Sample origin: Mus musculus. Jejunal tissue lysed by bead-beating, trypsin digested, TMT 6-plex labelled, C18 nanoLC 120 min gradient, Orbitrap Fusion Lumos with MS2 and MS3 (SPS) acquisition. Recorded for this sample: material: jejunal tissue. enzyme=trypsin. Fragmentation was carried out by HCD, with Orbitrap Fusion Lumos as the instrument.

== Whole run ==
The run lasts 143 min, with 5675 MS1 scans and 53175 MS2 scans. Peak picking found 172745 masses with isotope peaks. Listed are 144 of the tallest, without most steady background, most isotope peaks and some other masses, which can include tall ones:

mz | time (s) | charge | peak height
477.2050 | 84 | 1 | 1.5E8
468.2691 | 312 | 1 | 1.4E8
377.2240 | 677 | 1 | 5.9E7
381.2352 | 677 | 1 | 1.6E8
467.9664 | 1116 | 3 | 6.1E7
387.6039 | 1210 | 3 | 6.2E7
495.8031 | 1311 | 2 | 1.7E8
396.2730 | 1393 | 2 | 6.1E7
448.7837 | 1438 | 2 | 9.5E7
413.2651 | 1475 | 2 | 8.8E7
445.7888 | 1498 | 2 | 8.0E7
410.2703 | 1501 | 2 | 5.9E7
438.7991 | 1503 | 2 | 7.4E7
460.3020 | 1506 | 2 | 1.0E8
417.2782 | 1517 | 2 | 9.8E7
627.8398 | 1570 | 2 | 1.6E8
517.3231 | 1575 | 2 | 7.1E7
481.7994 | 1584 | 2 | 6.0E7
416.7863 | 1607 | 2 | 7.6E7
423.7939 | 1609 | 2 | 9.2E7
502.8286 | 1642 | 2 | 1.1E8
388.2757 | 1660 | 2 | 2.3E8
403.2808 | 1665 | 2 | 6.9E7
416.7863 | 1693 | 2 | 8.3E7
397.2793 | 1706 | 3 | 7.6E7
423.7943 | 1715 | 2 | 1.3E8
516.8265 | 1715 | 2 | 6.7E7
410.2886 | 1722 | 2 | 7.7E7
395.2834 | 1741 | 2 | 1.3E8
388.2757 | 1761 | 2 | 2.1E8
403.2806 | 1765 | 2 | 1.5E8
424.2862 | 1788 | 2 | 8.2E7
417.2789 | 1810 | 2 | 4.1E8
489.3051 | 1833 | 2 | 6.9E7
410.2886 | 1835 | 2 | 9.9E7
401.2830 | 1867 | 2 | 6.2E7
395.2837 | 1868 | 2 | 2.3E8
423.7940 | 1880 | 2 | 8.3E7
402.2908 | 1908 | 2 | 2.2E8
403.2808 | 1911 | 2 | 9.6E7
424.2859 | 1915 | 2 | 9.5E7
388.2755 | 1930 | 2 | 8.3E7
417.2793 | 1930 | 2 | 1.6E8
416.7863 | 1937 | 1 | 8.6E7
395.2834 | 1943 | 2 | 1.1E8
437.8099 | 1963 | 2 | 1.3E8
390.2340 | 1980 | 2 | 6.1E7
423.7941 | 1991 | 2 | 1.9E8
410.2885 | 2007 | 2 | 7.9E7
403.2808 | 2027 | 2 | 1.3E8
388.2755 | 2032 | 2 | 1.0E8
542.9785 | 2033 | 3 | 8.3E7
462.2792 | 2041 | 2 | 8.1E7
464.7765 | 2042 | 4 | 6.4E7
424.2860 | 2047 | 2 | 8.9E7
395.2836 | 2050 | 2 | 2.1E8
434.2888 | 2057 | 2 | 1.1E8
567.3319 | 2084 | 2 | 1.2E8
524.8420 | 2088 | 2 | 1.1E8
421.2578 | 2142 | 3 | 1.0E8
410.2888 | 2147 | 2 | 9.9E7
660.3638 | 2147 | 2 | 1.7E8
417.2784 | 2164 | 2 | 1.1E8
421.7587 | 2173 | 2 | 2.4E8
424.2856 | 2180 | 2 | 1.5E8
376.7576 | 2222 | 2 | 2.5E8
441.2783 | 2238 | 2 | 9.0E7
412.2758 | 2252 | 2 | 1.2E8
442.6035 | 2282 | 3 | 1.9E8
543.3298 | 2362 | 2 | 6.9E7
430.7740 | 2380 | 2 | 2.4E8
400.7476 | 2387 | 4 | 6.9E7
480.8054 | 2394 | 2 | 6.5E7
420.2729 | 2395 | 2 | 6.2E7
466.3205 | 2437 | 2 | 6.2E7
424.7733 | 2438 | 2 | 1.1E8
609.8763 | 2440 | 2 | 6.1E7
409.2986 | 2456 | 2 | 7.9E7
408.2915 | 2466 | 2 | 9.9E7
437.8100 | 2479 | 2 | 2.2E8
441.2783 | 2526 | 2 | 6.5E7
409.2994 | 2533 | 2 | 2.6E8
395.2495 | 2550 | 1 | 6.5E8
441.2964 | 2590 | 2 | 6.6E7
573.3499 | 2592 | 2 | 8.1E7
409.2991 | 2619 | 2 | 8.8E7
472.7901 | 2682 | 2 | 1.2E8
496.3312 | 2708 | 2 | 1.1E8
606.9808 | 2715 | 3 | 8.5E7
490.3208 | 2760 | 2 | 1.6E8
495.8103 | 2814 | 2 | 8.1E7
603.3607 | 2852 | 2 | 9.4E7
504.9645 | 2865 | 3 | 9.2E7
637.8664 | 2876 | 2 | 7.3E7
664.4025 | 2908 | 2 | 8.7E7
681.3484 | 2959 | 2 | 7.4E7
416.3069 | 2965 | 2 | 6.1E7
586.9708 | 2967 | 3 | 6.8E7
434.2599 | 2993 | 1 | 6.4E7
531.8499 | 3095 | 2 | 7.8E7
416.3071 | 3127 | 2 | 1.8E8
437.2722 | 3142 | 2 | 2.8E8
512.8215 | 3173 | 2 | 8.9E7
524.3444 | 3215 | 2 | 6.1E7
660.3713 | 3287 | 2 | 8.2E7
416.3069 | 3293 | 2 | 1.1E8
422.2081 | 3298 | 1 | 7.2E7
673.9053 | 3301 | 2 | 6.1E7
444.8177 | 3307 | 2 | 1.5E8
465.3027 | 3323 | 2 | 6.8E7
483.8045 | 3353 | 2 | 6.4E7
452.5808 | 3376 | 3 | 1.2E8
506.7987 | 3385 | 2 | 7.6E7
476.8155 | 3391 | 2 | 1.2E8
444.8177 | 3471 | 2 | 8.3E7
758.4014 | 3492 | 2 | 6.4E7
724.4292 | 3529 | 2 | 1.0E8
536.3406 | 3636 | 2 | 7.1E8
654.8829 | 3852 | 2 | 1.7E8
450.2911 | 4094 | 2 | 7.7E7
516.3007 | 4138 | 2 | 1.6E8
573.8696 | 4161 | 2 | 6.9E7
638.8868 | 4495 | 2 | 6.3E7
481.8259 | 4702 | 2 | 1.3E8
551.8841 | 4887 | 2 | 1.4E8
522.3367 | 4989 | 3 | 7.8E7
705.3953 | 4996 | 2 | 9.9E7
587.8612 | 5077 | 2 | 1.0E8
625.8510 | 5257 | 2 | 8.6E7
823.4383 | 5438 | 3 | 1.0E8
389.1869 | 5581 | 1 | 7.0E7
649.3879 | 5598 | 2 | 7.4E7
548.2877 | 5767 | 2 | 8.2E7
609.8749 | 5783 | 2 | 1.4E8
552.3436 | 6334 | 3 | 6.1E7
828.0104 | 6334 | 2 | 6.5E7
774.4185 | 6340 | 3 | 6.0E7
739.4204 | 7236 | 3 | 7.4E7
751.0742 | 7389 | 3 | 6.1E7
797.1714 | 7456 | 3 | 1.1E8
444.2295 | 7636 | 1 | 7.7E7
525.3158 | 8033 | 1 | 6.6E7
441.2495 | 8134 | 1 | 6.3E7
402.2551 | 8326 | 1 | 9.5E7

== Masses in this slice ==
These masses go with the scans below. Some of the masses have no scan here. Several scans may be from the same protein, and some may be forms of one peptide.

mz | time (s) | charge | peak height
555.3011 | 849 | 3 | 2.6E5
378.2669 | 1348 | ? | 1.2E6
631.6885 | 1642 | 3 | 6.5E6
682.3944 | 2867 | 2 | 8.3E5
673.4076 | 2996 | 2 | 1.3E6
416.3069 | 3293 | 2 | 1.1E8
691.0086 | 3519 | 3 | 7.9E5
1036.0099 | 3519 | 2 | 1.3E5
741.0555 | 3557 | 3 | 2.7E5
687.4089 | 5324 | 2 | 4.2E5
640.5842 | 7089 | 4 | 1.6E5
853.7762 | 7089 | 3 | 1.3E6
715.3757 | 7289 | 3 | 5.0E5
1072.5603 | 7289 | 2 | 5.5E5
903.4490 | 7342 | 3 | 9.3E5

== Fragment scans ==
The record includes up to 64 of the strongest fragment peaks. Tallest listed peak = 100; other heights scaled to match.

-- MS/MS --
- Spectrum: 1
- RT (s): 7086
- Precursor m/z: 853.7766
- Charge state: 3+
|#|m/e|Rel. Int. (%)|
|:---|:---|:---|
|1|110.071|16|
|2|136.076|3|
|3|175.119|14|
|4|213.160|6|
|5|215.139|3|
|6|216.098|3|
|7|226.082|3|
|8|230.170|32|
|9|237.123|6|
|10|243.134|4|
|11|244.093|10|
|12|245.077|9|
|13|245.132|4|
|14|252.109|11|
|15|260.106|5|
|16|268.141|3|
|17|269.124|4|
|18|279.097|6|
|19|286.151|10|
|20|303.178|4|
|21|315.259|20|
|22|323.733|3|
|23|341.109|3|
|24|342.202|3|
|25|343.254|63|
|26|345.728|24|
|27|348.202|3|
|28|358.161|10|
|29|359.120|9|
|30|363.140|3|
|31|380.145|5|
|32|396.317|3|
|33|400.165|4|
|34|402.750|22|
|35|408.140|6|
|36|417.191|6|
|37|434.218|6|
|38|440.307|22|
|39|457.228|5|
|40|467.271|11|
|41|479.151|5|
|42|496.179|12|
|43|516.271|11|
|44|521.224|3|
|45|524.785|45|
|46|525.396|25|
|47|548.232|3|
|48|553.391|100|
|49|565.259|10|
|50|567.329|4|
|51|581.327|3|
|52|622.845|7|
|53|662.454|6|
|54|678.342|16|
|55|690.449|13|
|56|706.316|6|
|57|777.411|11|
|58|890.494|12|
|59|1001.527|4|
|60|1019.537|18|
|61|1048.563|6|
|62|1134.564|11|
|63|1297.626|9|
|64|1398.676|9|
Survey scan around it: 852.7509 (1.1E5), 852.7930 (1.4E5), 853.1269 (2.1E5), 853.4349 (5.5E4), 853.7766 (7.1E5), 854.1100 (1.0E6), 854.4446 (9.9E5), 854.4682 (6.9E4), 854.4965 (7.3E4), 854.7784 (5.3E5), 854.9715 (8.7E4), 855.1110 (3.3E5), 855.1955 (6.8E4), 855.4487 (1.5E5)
Matched peaks: y1 = 175.119; y2 = 303.178; y3 = 434.218; y4 = 565.259; y5 = 678.342; y6 = 777.411; y7 = 890.494; y8 = 1019.537; y9 = 1134.564; y10 = 1297.626; y11 = 1398.676; b1 = 343.254; b2 = 440.307; b3 = 553.391; b4 = 690.449; b4^2+ = 345.728; b5^2+ = 402.750; b6^2+ = 467.271; b7 = 1048.563; b7^2+ = 524.785; b8^2+ = 581.327; y2-NH3 = 286.151; y3-NH3 = 417.191; y4-NH3 = 548.232; y8-H2O = 1001.527; b7-NH3^2+ = 516.271; b9-H2O^2+ = 622.845; a1 = 315.259; a3 = 525.396; a4 = 662.454; internal LV = 213.160; internal IT = 215.139; internal NE-CO = 216.098; internal NE-H2O = 226.082; internal EL = 243.134; internal NE = 244.093; internal ED = 245.077; internal LM = 245.132; internal HN = 252.109; internal MQ = 260.106; internal YD = 279.097; internal NED-H2O = 341.109; internal ELV = 342.202; internal PIH = 348.202; internal EDI = 358.161; internal NED = 359.120; internal TYD = 380.145; internal YDE = 408.140; internal DELV = 457.228; internal HNED = 496.179; internal YDEL = 521.224; internal PIHNED = 706.316; H immonium = 110.071; Y immonium = 136.076; cleaved tag = 230.170
First choice: (+229.16)-IPIHNEDITYDELVLMMQR [very strong]

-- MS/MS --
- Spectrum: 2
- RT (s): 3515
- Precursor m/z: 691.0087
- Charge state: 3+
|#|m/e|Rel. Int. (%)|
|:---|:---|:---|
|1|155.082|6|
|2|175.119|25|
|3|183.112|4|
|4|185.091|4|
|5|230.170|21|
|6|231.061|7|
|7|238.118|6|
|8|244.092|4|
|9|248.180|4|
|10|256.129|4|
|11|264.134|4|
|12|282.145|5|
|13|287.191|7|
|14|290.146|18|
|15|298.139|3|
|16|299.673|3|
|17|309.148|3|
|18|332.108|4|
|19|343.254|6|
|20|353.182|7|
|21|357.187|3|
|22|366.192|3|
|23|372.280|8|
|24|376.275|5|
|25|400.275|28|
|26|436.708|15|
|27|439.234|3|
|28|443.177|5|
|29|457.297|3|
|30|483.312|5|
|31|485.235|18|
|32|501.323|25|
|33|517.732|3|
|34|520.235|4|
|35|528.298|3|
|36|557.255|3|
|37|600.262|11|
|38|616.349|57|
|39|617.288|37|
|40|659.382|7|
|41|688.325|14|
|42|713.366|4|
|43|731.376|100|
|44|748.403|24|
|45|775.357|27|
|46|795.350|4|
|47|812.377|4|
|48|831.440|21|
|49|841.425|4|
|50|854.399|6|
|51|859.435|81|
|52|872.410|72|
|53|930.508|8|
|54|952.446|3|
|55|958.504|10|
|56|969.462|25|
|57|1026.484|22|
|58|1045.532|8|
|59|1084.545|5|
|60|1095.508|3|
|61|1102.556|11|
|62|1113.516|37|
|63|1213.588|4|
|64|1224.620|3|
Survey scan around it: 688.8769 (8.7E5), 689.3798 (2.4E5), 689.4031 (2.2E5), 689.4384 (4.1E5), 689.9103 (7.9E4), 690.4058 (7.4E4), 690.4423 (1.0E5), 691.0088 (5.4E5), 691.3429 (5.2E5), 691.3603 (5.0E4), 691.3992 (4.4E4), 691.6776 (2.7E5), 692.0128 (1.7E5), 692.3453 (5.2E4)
Matched peaks: y1 = 175.119; y2 = 290.146; y4 = 520.235; y5 = 617.288; y5^2+ = 309.148; y6 = 688.325; y7 = 775.357; y8 = 872.410; y8^2+ = 436.708; y9 = 969.462; y9^2+ = 485.235; y10 = 1026.484; y11 = 1113.516; b1 = 287.191; b2 = 400.275; b3 = 501.323; b4 = 616.349; b5 = 731.376; b6 = 859.435; b7 = 958.504; b8 = 1045.532; b9 = 1102.556; y5-NH3 = 600.262; y8-H2O = 854.399; y11-H2O = 1095.508; b3-H2O = 483.312; b5-H2O = 713.366; b6-H2O = 841.425; b9-H2O = 1084.545; a2 = 372.280; a6 = 831.440; a7 = 930.508; internal GP = 155.082; internal PS = 185.091; internal DD = 231.061; internal PSA-H2O = 238.118; internal DQ = 244.092; internal PSA = 256.129; internal PPS-H2O = 264.134; internal PPS = 282.145; internal TDD = 332.108; internal PPSA = 353.182; internal PTED = 443.177; cleaved tag = 230.170
First choice: (+229.16)-GLTDDQVSGPPSAPTEDR [very strong]

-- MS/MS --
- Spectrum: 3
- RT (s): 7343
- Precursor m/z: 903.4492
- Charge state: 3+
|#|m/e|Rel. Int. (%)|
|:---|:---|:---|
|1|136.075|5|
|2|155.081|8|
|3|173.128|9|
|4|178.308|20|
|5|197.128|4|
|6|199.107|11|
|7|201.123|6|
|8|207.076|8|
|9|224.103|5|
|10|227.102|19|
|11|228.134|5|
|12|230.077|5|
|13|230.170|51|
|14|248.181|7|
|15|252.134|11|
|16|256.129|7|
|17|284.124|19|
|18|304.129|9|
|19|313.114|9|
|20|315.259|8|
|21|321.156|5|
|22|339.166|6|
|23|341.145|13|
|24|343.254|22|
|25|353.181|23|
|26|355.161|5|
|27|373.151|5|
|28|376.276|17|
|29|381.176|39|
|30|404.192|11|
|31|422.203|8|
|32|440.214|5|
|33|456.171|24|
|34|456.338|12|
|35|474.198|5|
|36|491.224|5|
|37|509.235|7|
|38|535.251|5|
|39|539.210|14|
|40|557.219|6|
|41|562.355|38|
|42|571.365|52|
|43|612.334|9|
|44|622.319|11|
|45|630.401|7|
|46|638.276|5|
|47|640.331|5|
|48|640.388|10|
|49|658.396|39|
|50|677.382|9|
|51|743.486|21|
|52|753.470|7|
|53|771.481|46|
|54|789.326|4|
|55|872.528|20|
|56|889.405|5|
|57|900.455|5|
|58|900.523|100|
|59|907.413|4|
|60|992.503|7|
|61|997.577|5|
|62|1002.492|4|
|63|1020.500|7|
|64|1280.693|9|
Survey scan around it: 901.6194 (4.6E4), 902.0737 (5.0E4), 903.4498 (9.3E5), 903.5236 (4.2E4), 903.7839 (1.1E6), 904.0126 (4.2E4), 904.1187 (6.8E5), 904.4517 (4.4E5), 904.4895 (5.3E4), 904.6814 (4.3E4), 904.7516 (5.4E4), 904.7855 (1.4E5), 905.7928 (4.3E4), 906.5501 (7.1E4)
Matched peaks: y7 = 789.326; b1 = 343.254; b2 = 456.338; b3 = 571.365; b4 = 658.396; b5 = 771.481; b6 = 900.523; b7 = 997.577; b10 = 1280.693; b4-H2O = 640.388; b5-H2O = 753.470; a1 = 315.259; a4 = 630.401; a5 = 743.486; a6 = 872.528; internal PPG = 252.134; internal PGE = 284.124; internal PGPS = 339.166; internal PEN = 341.145; internal EPPG = 381.176; internal PGPST = 440.214; internal PEND = 456.171; internal PPGEPG = 535.251; internal PENDT = 557.219; cleaved tag = 230.170
First choice: (+229.16)-LLDSLEPPGEPGPSTSIPENDTVD [strong]

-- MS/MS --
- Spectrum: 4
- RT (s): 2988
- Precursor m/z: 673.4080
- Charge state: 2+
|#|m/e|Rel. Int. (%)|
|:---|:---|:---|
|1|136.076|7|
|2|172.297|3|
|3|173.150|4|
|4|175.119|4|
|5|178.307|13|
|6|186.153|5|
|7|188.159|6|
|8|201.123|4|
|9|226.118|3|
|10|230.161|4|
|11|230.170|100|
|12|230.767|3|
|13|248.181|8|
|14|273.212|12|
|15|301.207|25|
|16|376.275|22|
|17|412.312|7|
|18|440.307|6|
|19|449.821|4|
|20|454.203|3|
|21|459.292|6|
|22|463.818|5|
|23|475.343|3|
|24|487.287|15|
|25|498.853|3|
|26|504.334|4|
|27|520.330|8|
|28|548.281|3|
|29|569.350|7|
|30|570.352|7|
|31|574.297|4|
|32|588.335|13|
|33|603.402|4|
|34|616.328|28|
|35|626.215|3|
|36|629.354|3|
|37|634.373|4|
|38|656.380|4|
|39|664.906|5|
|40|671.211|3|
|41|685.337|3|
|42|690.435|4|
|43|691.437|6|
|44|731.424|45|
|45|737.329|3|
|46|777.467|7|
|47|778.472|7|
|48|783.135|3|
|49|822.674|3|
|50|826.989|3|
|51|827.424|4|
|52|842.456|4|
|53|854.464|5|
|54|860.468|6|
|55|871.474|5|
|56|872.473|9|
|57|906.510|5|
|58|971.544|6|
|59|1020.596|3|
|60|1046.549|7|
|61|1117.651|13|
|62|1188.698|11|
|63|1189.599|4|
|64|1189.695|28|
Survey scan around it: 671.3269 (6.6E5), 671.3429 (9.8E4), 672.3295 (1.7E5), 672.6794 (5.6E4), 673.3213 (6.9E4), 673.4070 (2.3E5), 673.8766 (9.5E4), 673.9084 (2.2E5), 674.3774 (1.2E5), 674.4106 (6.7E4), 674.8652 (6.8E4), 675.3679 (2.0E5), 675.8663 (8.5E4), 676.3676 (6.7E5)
Matched peaks: y1 = 376.275; y2 = 475.343; y3 = 603.402; y4 = 690.435; y5 = 777.467; y6 = 906.510; b2 = 440.307; b3 = 569.350; b4 = 656.380; b6 = 871.474; a2 = 412.312; cleaved tag = 230.170
First choice: (+229.16)-PLESSQVK(+229.16) [strong]

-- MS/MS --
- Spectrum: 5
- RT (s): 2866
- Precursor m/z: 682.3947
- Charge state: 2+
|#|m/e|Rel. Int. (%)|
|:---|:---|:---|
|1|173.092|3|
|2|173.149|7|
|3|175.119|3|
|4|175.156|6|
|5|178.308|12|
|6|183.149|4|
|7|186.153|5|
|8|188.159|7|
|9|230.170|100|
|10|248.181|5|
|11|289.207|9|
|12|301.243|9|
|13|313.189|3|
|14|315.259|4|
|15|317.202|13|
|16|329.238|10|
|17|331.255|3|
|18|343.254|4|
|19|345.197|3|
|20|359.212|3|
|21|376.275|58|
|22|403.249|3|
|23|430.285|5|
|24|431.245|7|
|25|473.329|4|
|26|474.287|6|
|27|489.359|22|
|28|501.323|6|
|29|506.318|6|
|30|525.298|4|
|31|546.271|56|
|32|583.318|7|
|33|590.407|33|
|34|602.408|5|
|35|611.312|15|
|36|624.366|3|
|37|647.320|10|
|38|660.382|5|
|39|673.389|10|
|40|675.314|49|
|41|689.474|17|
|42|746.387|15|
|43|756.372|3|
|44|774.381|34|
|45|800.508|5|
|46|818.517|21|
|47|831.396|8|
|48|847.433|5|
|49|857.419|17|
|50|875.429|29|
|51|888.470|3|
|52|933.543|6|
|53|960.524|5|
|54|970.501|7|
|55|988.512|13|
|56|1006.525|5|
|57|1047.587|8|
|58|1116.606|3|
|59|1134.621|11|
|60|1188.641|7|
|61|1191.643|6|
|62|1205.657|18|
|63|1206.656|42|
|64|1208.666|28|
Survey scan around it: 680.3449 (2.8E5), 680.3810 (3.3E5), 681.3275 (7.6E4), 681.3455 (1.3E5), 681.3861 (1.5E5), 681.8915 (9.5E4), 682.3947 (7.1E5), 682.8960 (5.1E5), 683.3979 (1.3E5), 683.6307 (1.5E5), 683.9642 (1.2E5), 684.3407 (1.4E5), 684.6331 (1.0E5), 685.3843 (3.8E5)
Matched peaks: y1 = 376.275; y2 = 489.359; y3 = 590.407; y4 = 689.474; y5 = 818.517; y6 = 933.543; y7 = 1047.587; b1 = 317.202; b2 = 431.245; b3 = 546.271; b4 = 675.314; b5 = 774.381; b6 = 875.429; b7 = 988.512; y5-H2O = 800.508; b5-H2O = 756.372; b6-H2O = 857.419; b7-H2O = 970.501; a1 = 289.207; a2 = 403.249; a4 = 647.320; a5 = 746.387; a6 = 847.433; a7 = 960.524; parent-H2O^2+ = 673.389; cleaved tag = 230.170
First choice: (+229.16)-SNDEVTIK(+229.16) [very strong]

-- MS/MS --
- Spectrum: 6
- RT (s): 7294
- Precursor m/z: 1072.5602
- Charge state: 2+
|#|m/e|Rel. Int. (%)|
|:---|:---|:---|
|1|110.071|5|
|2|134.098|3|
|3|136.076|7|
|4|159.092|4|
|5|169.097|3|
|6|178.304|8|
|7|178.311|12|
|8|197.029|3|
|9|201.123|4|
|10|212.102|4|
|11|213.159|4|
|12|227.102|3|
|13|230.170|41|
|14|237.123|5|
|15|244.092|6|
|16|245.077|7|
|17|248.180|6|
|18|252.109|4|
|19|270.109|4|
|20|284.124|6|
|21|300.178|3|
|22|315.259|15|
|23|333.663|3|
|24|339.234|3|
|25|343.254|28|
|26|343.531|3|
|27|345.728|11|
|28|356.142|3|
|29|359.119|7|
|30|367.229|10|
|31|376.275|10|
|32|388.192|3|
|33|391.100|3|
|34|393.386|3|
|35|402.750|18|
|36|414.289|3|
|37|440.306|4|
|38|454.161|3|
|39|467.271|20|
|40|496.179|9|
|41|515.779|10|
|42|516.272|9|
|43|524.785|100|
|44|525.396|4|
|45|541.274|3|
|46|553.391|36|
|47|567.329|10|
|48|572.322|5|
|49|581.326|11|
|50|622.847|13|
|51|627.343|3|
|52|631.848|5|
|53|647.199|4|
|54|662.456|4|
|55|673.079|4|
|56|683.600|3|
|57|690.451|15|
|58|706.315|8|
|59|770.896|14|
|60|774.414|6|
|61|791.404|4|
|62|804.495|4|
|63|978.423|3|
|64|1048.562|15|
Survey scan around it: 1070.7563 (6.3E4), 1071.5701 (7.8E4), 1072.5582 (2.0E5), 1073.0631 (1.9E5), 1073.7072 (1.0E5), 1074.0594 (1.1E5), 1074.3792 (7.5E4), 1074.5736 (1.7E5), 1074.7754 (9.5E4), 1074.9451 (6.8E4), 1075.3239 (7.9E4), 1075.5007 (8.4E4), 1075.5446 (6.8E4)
Relative to scan 1, the neutral mass is about 415.20 Da lighter. Recurring here: that scan's b1, b2, b3, b4, b7 and b8^2+.
Matched peaks: b1 = 343.254; b2 = 440.306; b3 = 553.391; b4 = 690.451; b5 = 804.495; b7 = 1048.562; b8^2+ = 581.326; b9^2+ = 631.848; b11^2+ = 770.896; b8-H2O^2+ = 572.322; b9-H2O^2+ = 622.847; a1 = 315.259; a3 = 525.396; a4 = 662.456; internal NED = 359.119; internal HNED = 496.179; internal PIHNED = 706.315; H immonium = 110.071; Y immonium = 136.076; cleaved tag = 230.170
First choice: (+229.16)-IPIHNEDITYDELVLM [very strong]

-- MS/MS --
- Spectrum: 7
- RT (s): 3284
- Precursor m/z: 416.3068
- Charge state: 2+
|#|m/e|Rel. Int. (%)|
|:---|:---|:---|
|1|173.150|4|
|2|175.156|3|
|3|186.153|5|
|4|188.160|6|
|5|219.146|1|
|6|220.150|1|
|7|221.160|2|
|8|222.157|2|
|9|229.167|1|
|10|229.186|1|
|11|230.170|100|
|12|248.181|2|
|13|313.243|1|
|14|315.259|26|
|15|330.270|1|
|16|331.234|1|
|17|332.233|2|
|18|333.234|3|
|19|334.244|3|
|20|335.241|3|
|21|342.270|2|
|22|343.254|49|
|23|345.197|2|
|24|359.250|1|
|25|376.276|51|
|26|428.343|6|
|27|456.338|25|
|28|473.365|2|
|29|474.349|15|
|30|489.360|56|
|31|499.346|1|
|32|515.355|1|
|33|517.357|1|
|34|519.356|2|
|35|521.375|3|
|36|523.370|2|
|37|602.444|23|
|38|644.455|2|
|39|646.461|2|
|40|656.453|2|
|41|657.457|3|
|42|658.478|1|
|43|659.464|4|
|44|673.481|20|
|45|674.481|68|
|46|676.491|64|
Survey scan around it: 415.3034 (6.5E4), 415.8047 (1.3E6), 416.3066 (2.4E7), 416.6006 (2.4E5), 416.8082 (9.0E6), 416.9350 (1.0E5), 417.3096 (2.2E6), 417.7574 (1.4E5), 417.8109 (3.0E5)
Matched peaks: none
First choice: no reliable match

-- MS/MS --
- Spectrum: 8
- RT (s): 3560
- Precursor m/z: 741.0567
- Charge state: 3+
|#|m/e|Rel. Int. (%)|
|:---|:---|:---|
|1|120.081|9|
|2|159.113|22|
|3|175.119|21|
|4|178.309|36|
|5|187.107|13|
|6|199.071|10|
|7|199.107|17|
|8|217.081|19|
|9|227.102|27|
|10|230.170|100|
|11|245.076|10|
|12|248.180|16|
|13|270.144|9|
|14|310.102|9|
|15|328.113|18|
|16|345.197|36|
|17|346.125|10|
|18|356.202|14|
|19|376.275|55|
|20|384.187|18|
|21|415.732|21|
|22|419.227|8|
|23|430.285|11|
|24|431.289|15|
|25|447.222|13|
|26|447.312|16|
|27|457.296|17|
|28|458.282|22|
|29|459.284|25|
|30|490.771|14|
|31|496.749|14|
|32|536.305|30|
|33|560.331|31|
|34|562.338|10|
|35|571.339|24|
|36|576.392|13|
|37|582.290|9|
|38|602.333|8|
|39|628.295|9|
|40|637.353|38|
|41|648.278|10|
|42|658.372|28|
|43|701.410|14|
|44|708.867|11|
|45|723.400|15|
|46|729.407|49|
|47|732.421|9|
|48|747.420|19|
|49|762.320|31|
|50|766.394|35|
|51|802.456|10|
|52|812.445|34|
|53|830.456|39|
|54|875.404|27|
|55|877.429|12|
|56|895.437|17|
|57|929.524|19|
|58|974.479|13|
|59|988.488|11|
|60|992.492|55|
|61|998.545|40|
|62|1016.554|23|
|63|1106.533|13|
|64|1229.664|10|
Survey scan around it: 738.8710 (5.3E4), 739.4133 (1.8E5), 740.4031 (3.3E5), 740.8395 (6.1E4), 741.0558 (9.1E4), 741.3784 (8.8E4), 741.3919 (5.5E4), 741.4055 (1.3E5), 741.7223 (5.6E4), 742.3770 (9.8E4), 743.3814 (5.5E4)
Matched peaks: y1 = 376.275; y2 = 536.305; y3 = 637.353; y4 = 766.394; y5 = 895.437; y6 = 992.492; y6^2+ = 496.749; y7 = 1106.533; b2 = 457.296; b3 = 571.339; b4 = 658.372; b5 = 729.407; b6 = 830.456; b7 = 929.524; b8 = 1016.554; b10 = 1229.664; y5-H2O = 877.429; y6-H2O = 974.479; b6-H2O = 812.445; b8-H2O = 998.545; a5 = 701.410; a6 = 802.456; internal VS-CO = 159.113; internal VS = 187.107; internal PE-CO = 199.107; internal PE = 227.102; cleaved tag = 230.170
First choice: (+229.16)-VQNSATVSVNPEETC(+57.02)K(+229.16) [very strong]

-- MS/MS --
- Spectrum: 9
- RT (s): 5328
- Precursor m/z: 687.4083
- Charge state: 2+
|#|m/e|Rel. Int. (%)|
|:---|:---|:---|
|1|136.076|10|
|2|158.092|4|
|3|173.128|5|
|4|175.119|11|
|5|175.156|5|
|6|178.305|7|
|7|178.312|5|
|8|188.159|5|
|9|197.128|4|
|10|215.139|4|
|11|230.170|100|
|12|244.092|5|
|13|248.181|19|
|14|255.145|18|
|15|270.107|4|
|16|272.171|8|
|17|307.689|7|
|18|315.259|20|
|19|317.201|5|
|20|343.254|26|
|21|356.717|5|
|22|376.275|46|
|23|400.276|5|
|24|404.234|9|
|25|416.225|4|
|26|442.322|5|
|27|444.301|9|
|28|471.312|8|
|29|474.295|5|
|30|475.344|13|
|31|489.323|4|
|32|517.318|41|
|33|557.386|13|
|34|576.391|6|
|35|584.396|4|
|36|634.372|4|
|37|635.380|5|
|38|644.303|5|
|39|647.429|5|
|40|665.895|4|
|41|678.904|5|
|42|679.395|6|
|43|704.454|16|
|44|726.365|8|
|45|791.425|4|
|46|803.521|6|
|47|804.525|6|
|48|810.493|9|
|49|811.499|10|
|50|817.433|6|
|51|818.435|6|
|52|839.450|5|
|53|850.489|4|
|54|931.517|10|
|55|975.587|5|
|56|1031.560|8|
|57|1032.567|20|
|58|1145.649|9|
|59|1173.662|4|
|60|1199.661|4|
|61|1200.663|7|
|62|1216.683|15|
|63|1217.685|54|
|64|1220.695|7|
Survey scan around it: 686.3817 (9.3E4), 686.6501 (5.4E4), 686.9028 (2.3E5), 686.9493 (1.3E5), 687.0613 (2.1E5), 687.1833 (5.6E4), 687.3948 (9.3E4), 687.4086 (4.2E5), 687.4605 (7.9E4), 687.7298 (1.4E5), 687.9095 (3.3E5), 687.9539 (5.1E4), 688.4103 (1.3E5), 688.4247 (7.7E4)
Matched peaks: y1 = 175.119; y2 = 272.171; y7 = 817.433; y9 = 1031.560; b1 = 343.254; b2 = 444.301; b3 = 557.386; b4 = 704.454; b5 = 803.521; y1-NH3 = 158.092; y2-NH3 = 255.145; a1 = 315.259; cleaved tag = 230.170; b5 isotope = 804.525; y7 isotope = 818.435
First choice: (+229.16)-LTLFVNGQPR [very strong]

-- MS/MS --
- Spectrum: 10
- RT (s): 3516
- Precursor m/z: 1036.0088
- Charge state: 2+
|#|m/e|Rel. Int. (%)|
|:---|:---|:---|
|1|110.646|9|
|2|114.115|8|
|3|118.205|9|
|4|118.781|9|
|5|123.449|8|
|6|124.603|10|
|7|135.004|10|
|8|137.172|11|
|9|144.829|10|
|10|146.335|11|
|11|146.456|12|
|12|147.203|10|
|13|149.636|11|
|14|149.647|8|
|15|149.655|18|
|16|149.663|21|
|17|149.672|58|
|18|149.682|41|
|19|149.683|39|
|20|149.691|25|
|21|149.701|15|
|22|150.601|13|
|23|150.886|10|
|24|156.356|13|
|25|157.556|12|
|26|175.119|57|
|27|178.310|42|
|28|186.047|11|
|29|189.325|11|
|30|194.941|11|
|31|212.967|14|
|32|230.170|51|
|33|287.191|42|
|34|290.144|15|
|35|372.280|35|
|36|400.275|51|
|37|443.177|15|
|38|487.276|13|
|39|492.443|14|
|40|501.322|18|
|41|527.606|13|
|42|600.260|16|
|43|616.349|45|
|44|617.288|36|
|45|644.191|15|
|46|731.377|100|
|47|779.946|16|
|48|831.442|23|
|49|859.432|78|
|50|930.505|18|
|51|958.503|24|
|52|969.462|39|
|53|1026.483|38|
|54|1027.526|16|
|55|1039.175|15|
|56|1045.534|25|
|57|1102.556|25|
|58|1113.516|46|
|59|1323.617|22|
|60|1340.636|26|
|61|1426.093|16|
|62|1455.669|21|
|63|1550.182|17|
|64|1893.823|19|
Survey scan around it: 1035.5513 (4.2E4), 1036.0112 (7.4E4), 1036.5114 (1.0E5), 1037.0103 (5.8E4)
Same neutral mass as scan 2, at another charge and at about the same time. Recurring here: scan 2's b8, b9, y1, y2, y5, y9, y10 and y11.
Matched peaks: y1 = 175.119; y2 = 290.144; y5 = 617.288; y9 = 969.462; y10 = 1026.483; y11 = 1113.516; y13 = 1340.636; y14 = 1455.669; b1 = 287.191; b2 = 400.275; b3 = 501.322; b4 = 616.349; b5 = 731.377; b6 = 859.432; b7 = 958.503; b8 = 1045.534; b9 = 1102.556; y5-NH3 = 600.260; y13-NH3 = 1323.617; b8-H2O = 1027.526; a2 = 372.280; a6 = 831.442; a7 = 930.505; internal PTED = 443.177; cleaved tag = 230.170
First choice: (+229.16)-GLTDDQVSGPPSAPTEDR [very strong]

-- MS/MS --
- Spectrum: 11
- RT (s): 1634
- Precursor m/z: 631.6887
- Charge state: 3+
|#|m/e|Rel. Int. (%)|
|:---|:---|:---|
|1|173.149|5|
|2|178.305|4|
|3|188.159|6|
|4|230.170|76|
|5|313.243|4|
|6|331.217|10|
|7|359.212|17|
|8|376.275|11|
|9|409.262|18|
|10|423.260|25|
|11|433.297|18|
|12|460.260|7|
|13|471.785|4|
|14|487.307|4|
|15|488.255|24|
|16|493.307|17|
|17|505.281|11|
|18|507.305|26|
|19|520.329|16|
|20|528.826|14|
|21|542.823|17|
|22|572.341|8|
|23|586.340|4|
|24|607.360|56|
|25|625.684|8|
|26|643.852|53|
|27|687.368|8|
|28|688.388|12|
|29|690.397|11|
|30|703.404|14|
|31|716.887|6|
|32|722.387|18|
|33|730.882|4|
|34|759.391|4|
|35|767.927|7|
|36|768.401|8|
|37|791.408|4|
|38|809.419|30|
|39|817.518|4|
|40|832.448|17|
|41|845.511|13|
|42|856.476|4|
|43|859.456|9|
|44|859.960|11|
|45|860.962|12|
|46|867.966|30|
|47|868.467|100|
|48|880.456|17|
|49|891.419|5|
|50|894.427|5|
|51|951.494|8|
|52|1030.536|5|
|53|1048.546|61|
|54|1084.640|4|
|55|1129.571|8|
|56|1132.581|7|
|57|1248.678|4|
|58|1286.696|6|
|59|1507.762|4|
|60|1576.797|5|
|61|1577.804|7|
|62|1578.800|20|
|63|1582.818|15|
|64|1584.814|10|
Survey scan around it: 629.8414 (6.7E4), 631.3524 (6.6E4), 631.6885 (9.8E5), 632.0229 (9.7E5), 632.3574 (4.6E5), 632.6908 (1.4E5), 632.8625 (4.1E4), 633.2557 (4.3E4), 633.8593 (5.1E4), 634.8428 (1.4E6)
Matched peaks: y1 = 376.275; y2 = 433.297; y3 = 520.329; y4 = 607.360; y5 = 722.387; y6 = 809.419; y7 = 880.456; y8 = 951.494; y9 = 1048.546; y10^2+ = 703.404; y11^2+ = 767.927; b1 = 359.212; b2 = 488.255; b3 = 845.511; b3^2+ = 423.260; b4^2+ = 471.785; b5^2+ = 507.305; b6 = 1084.640; b6^2+ = 542.823; b7^2+ = 586.340; b8 = 1286.696; b8^2+ = 643.852; b9^2+ = 687.368; b10^2+ = 730.882; b11^2+ = 759.391; y6-H2O = 791.408; y9-H2O = 1030.536; a1 = 331.217; a2 = 460.260; a3 = 817.518; parent-H2O^3+ = 625.684; internal EK(+229.16) = 487.307; cleaved tag = 230.170
First choice: (+229.16)-EEK(+229.16)PAASDSSGK(+229.16) [very strong]

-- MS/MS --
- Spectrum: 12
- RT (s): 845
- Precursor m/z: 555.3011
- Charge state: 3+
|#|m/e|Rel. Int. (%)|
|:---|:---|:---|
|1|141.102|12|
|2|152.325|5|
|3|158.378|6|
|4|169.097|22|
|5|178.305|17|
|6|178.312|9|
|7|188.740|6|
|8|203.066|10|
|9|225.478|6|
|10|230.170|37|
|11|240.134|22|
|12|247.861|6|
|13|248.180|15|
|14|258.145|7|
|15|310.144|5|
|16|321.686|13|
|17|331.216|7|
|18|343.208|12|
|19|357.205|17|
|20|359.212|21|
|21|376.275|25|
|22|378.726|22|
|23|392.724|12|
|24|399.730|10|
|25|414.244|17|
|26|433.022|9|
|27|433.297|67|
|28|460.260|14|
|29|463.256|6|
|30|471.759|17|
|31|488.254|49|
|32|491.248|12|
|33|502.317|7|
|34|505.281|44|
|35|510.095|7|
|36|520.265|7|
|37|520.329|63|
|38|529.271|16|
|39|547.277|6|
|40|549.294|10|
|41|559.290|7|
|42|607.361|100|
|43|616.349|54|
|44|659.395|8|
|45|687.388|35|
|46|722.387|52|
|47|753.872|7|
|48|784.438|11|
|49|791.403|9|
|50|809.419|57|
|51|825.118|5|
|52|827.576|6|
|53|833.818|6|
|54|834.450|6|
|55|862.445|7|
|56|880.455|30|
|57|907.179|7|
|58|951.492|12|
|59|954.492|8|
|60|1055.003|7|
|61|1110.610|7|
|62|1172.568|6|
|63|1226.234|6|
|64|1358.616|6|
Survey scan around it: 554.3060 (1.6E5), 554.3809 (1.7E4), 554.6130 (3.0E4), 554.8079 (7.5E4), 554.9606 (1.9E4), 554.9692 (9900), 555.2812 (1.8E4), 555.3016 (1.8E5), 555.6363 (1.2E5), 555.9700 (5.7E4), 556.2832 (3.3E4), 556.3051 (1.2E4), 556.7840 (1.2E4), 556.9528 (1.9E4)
Relative to scan 11, the neutral mass is about 229.16 Da lighter. Shared peaks include that scan's y1, y2, y3, y4, y5, y6, y7 and y8. Shifted by that mass, divided by the ion's charge: that scan's b3 to 616.349, b4^2+ to 357.205, b5^2+ to 392.724, b7^2+ to 471.759, b8^2+ to 529.271.
Matched peaks: y1 = 376.275; y2 = 433.297; y3 = 520.329; y4 = 607.361; y5 = 722.387; y6 = 809.419; y7 = 880.455; y8 = 951.492; b3 = 616.349; b4^2+ = 357.205; b5 = 784.438; b5^2+ = 392.724; b7^2+ = 471.759; b8^2+ = 529.271; y3-H2O = 502.317; y6-H2O = 791.403; y7-H2O = 862.445; b8-H2O^2+ = 520.265; parent-H2O^3+ = 549.294; internal PA-CO = 141.102; internal PA = 169.097; internal SD = 203.066; internal PAA = 240.134; cleaved tag = 230.170
First choice: EEK(+229.16)PAASDSSGK(+229.16) [very strong]

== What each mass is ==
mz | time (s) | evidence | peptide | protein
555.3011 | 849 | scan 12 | EEK(+229.16)PAASDSSGK(+229.16) | Tfg
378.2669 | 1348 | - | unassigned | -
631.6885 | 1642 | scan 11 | (+229.16)-EEK(+229.16)PAASDSSGK(+229.16) | Tfg
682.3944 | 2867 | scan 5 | (+229.16)-SNDEVTIK(+229.16) | Tfg
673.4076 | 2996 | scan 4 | (+229.16)-PLESSQVK(+229.16) | Tfg
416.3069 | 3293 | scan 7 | unassigned | -
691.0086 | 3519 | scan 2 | (+229.16)-GLTDDQVSGPPSAPTEDR | Tfg
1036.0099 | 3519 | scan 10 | (+229.16)-GLTDDQVSGPPSAPTEDR | Tfg
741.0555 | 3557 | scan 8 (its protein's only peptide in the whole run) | (+229.16)-VQNSATVSVNPEETC(+57.02)K(+229.16) | Muc17 (rests on one peptide)
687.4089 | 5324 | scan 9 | (+229.16)-LTLFVNGQPR | Tfg
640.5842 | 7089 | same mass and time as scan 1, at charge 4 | (+229.16)-IPIHNEDITYDELVLMMQR | Tfg
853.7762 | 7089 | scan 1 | (+229.16)-IPIHNEDITYDELVLMMQR | Tfg
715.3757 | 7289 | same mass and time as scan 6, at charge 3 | (+229.16)-IPIHNEDITYDELVLM | Tfg
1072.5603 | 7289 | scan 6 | (+229.16)-IPIHNEDITYDELVLM | Tfg
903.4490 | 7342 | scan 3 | (+229.16)-LLDSLEPPGEPGPSTSIPENDTVD | Tfg

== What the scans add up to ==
- Scans 1, 2, 3, 4, 5, 6, 9, 10, 11 and 12: 8 peptides of TFG protein (Tfg, Q9Z1A1). These scans cover residues 24-42, 50-57, 86-103, 119-142, 145-156 and 187-204 of its 397 residues.